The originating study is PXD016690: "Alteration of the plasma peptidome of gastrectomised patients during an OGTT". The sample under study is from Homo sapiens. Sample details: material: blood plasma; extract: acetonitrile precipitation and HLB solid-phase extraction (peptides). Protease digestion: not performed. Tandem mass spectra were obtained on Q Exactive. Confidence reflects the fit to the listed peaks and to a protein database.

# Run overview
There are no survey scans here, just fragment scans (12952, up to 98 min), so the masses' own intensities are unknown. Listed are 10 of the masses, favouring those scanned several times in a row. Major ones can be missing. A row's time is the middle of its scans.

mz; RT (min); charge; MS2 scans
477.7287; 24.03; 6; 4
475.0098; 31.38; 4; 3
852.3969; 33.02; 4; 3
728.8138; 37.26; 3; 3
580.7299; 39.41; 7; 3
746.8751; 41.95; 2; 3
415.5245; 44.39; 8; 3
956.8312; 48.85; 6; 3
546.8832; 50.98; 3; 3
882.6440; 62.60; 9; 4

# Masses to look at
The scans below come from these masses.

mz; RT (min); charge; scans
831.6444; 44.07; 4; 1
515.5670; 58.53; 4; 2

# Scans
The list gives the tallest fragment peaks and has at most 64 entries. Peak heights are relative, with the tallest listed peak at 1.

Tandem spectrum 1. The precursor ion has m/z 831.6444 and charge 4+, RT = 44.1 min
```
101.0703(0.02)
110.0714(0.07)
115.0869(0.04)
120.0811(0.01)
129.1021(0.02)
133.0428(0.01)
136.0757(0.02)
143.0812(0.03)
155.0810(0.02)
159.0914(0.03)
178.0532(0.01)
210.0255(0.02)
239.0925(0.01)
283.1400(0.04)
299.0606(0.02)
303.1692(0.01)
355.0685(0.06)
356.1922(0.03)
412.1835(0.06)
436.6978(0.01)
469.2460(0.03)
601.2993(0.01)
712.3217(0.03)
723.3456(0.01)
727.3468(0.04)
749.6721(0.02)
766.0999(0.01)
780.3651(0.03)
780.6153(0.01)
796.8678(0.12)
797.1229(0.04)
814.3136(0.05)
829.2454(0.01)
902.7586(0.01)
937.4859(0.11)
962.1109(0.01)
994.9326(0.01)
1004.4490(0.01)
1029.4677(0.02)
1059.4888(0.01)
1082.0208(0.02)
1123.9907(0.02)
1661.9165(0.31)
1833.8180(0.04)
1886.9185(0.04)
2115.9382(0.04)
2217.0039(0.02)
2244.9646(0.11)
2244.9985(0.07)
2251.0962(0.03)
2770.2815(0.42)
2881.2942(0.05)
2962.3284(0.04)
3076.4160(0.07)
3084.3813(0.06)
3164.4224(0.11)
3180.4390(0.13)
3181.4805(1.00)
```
Ion assignments: -
Call: none found

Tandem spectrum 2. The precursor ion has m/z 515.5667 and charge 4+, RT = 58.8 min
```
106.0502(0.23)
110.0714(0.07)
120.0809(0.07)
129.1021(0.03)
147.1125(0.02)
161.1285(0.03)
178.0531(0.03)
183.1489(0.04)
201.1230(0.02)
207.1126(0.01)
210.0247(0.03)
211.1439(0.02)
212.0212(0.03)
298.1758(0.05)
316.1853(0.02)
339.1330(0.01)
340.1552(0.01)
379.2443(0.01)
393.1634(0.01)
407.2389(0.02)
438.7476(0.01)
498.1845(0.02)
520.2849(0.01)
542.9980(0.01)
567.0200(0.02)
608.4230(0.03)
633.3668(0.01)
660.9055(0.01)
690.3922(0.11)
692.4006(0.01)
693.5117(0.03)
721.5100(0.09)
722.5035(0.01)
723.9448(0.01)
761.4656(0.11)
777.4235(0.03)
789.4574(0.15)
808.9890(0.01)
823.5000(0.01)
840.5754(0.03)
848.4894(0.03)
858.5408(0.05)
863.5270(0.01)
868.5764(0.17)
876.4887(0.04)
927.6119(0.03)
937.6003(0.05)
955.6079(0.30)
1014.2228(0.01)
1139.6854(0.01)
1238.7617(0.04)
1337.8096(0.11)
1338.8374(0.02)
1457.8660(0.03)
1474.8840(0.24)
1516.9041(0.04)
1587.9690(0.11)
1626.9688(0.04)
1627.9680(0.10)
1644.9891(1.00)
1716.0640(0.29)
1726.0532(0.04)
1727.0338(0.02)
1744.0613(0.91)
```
Ion assignments:
106.0502	y1 +S
316.1853	y3 +PL
608.4230	b5
721.5100	b6 +L
868.5764	b7 +F
955.6079	b8 +S
1139.6854	b10 +PS
1238.7617	b11 +V
1474.8840	b13 +VH
1587.9690	b14 +L
1644.9891	b15 +G
1744.0613	b16 +V
201.1230	y2-H2O
298.1758	y3-H2O
937.6003	b8-H2O
660.9055	b12-NH3++
1457.8660	b13-NH3
1626.9688	b15-H2O
1627.9680	b15-NH3
1726.0532	b16-H2O
1727.0338	b16-NH3
863.5270	b16-H2O++
693.5117	a6
840.5754	a7
927.6119	a8
1716.0640	a16
183.1489	int PL-CO
211.1439	int PL
407.2389	int VHLG
520.2849	int PSVVH
633.3668	int PSVVHL
110.0714	imm H
120.0809	imm F
Call: KPRLLLFSPSVVHLGVPLS
Match confidence: 99%

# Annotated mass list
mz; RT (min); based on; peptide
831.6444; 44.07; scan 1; no label
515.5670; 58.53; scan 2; KPRLLLFSPSVVHLGVPLS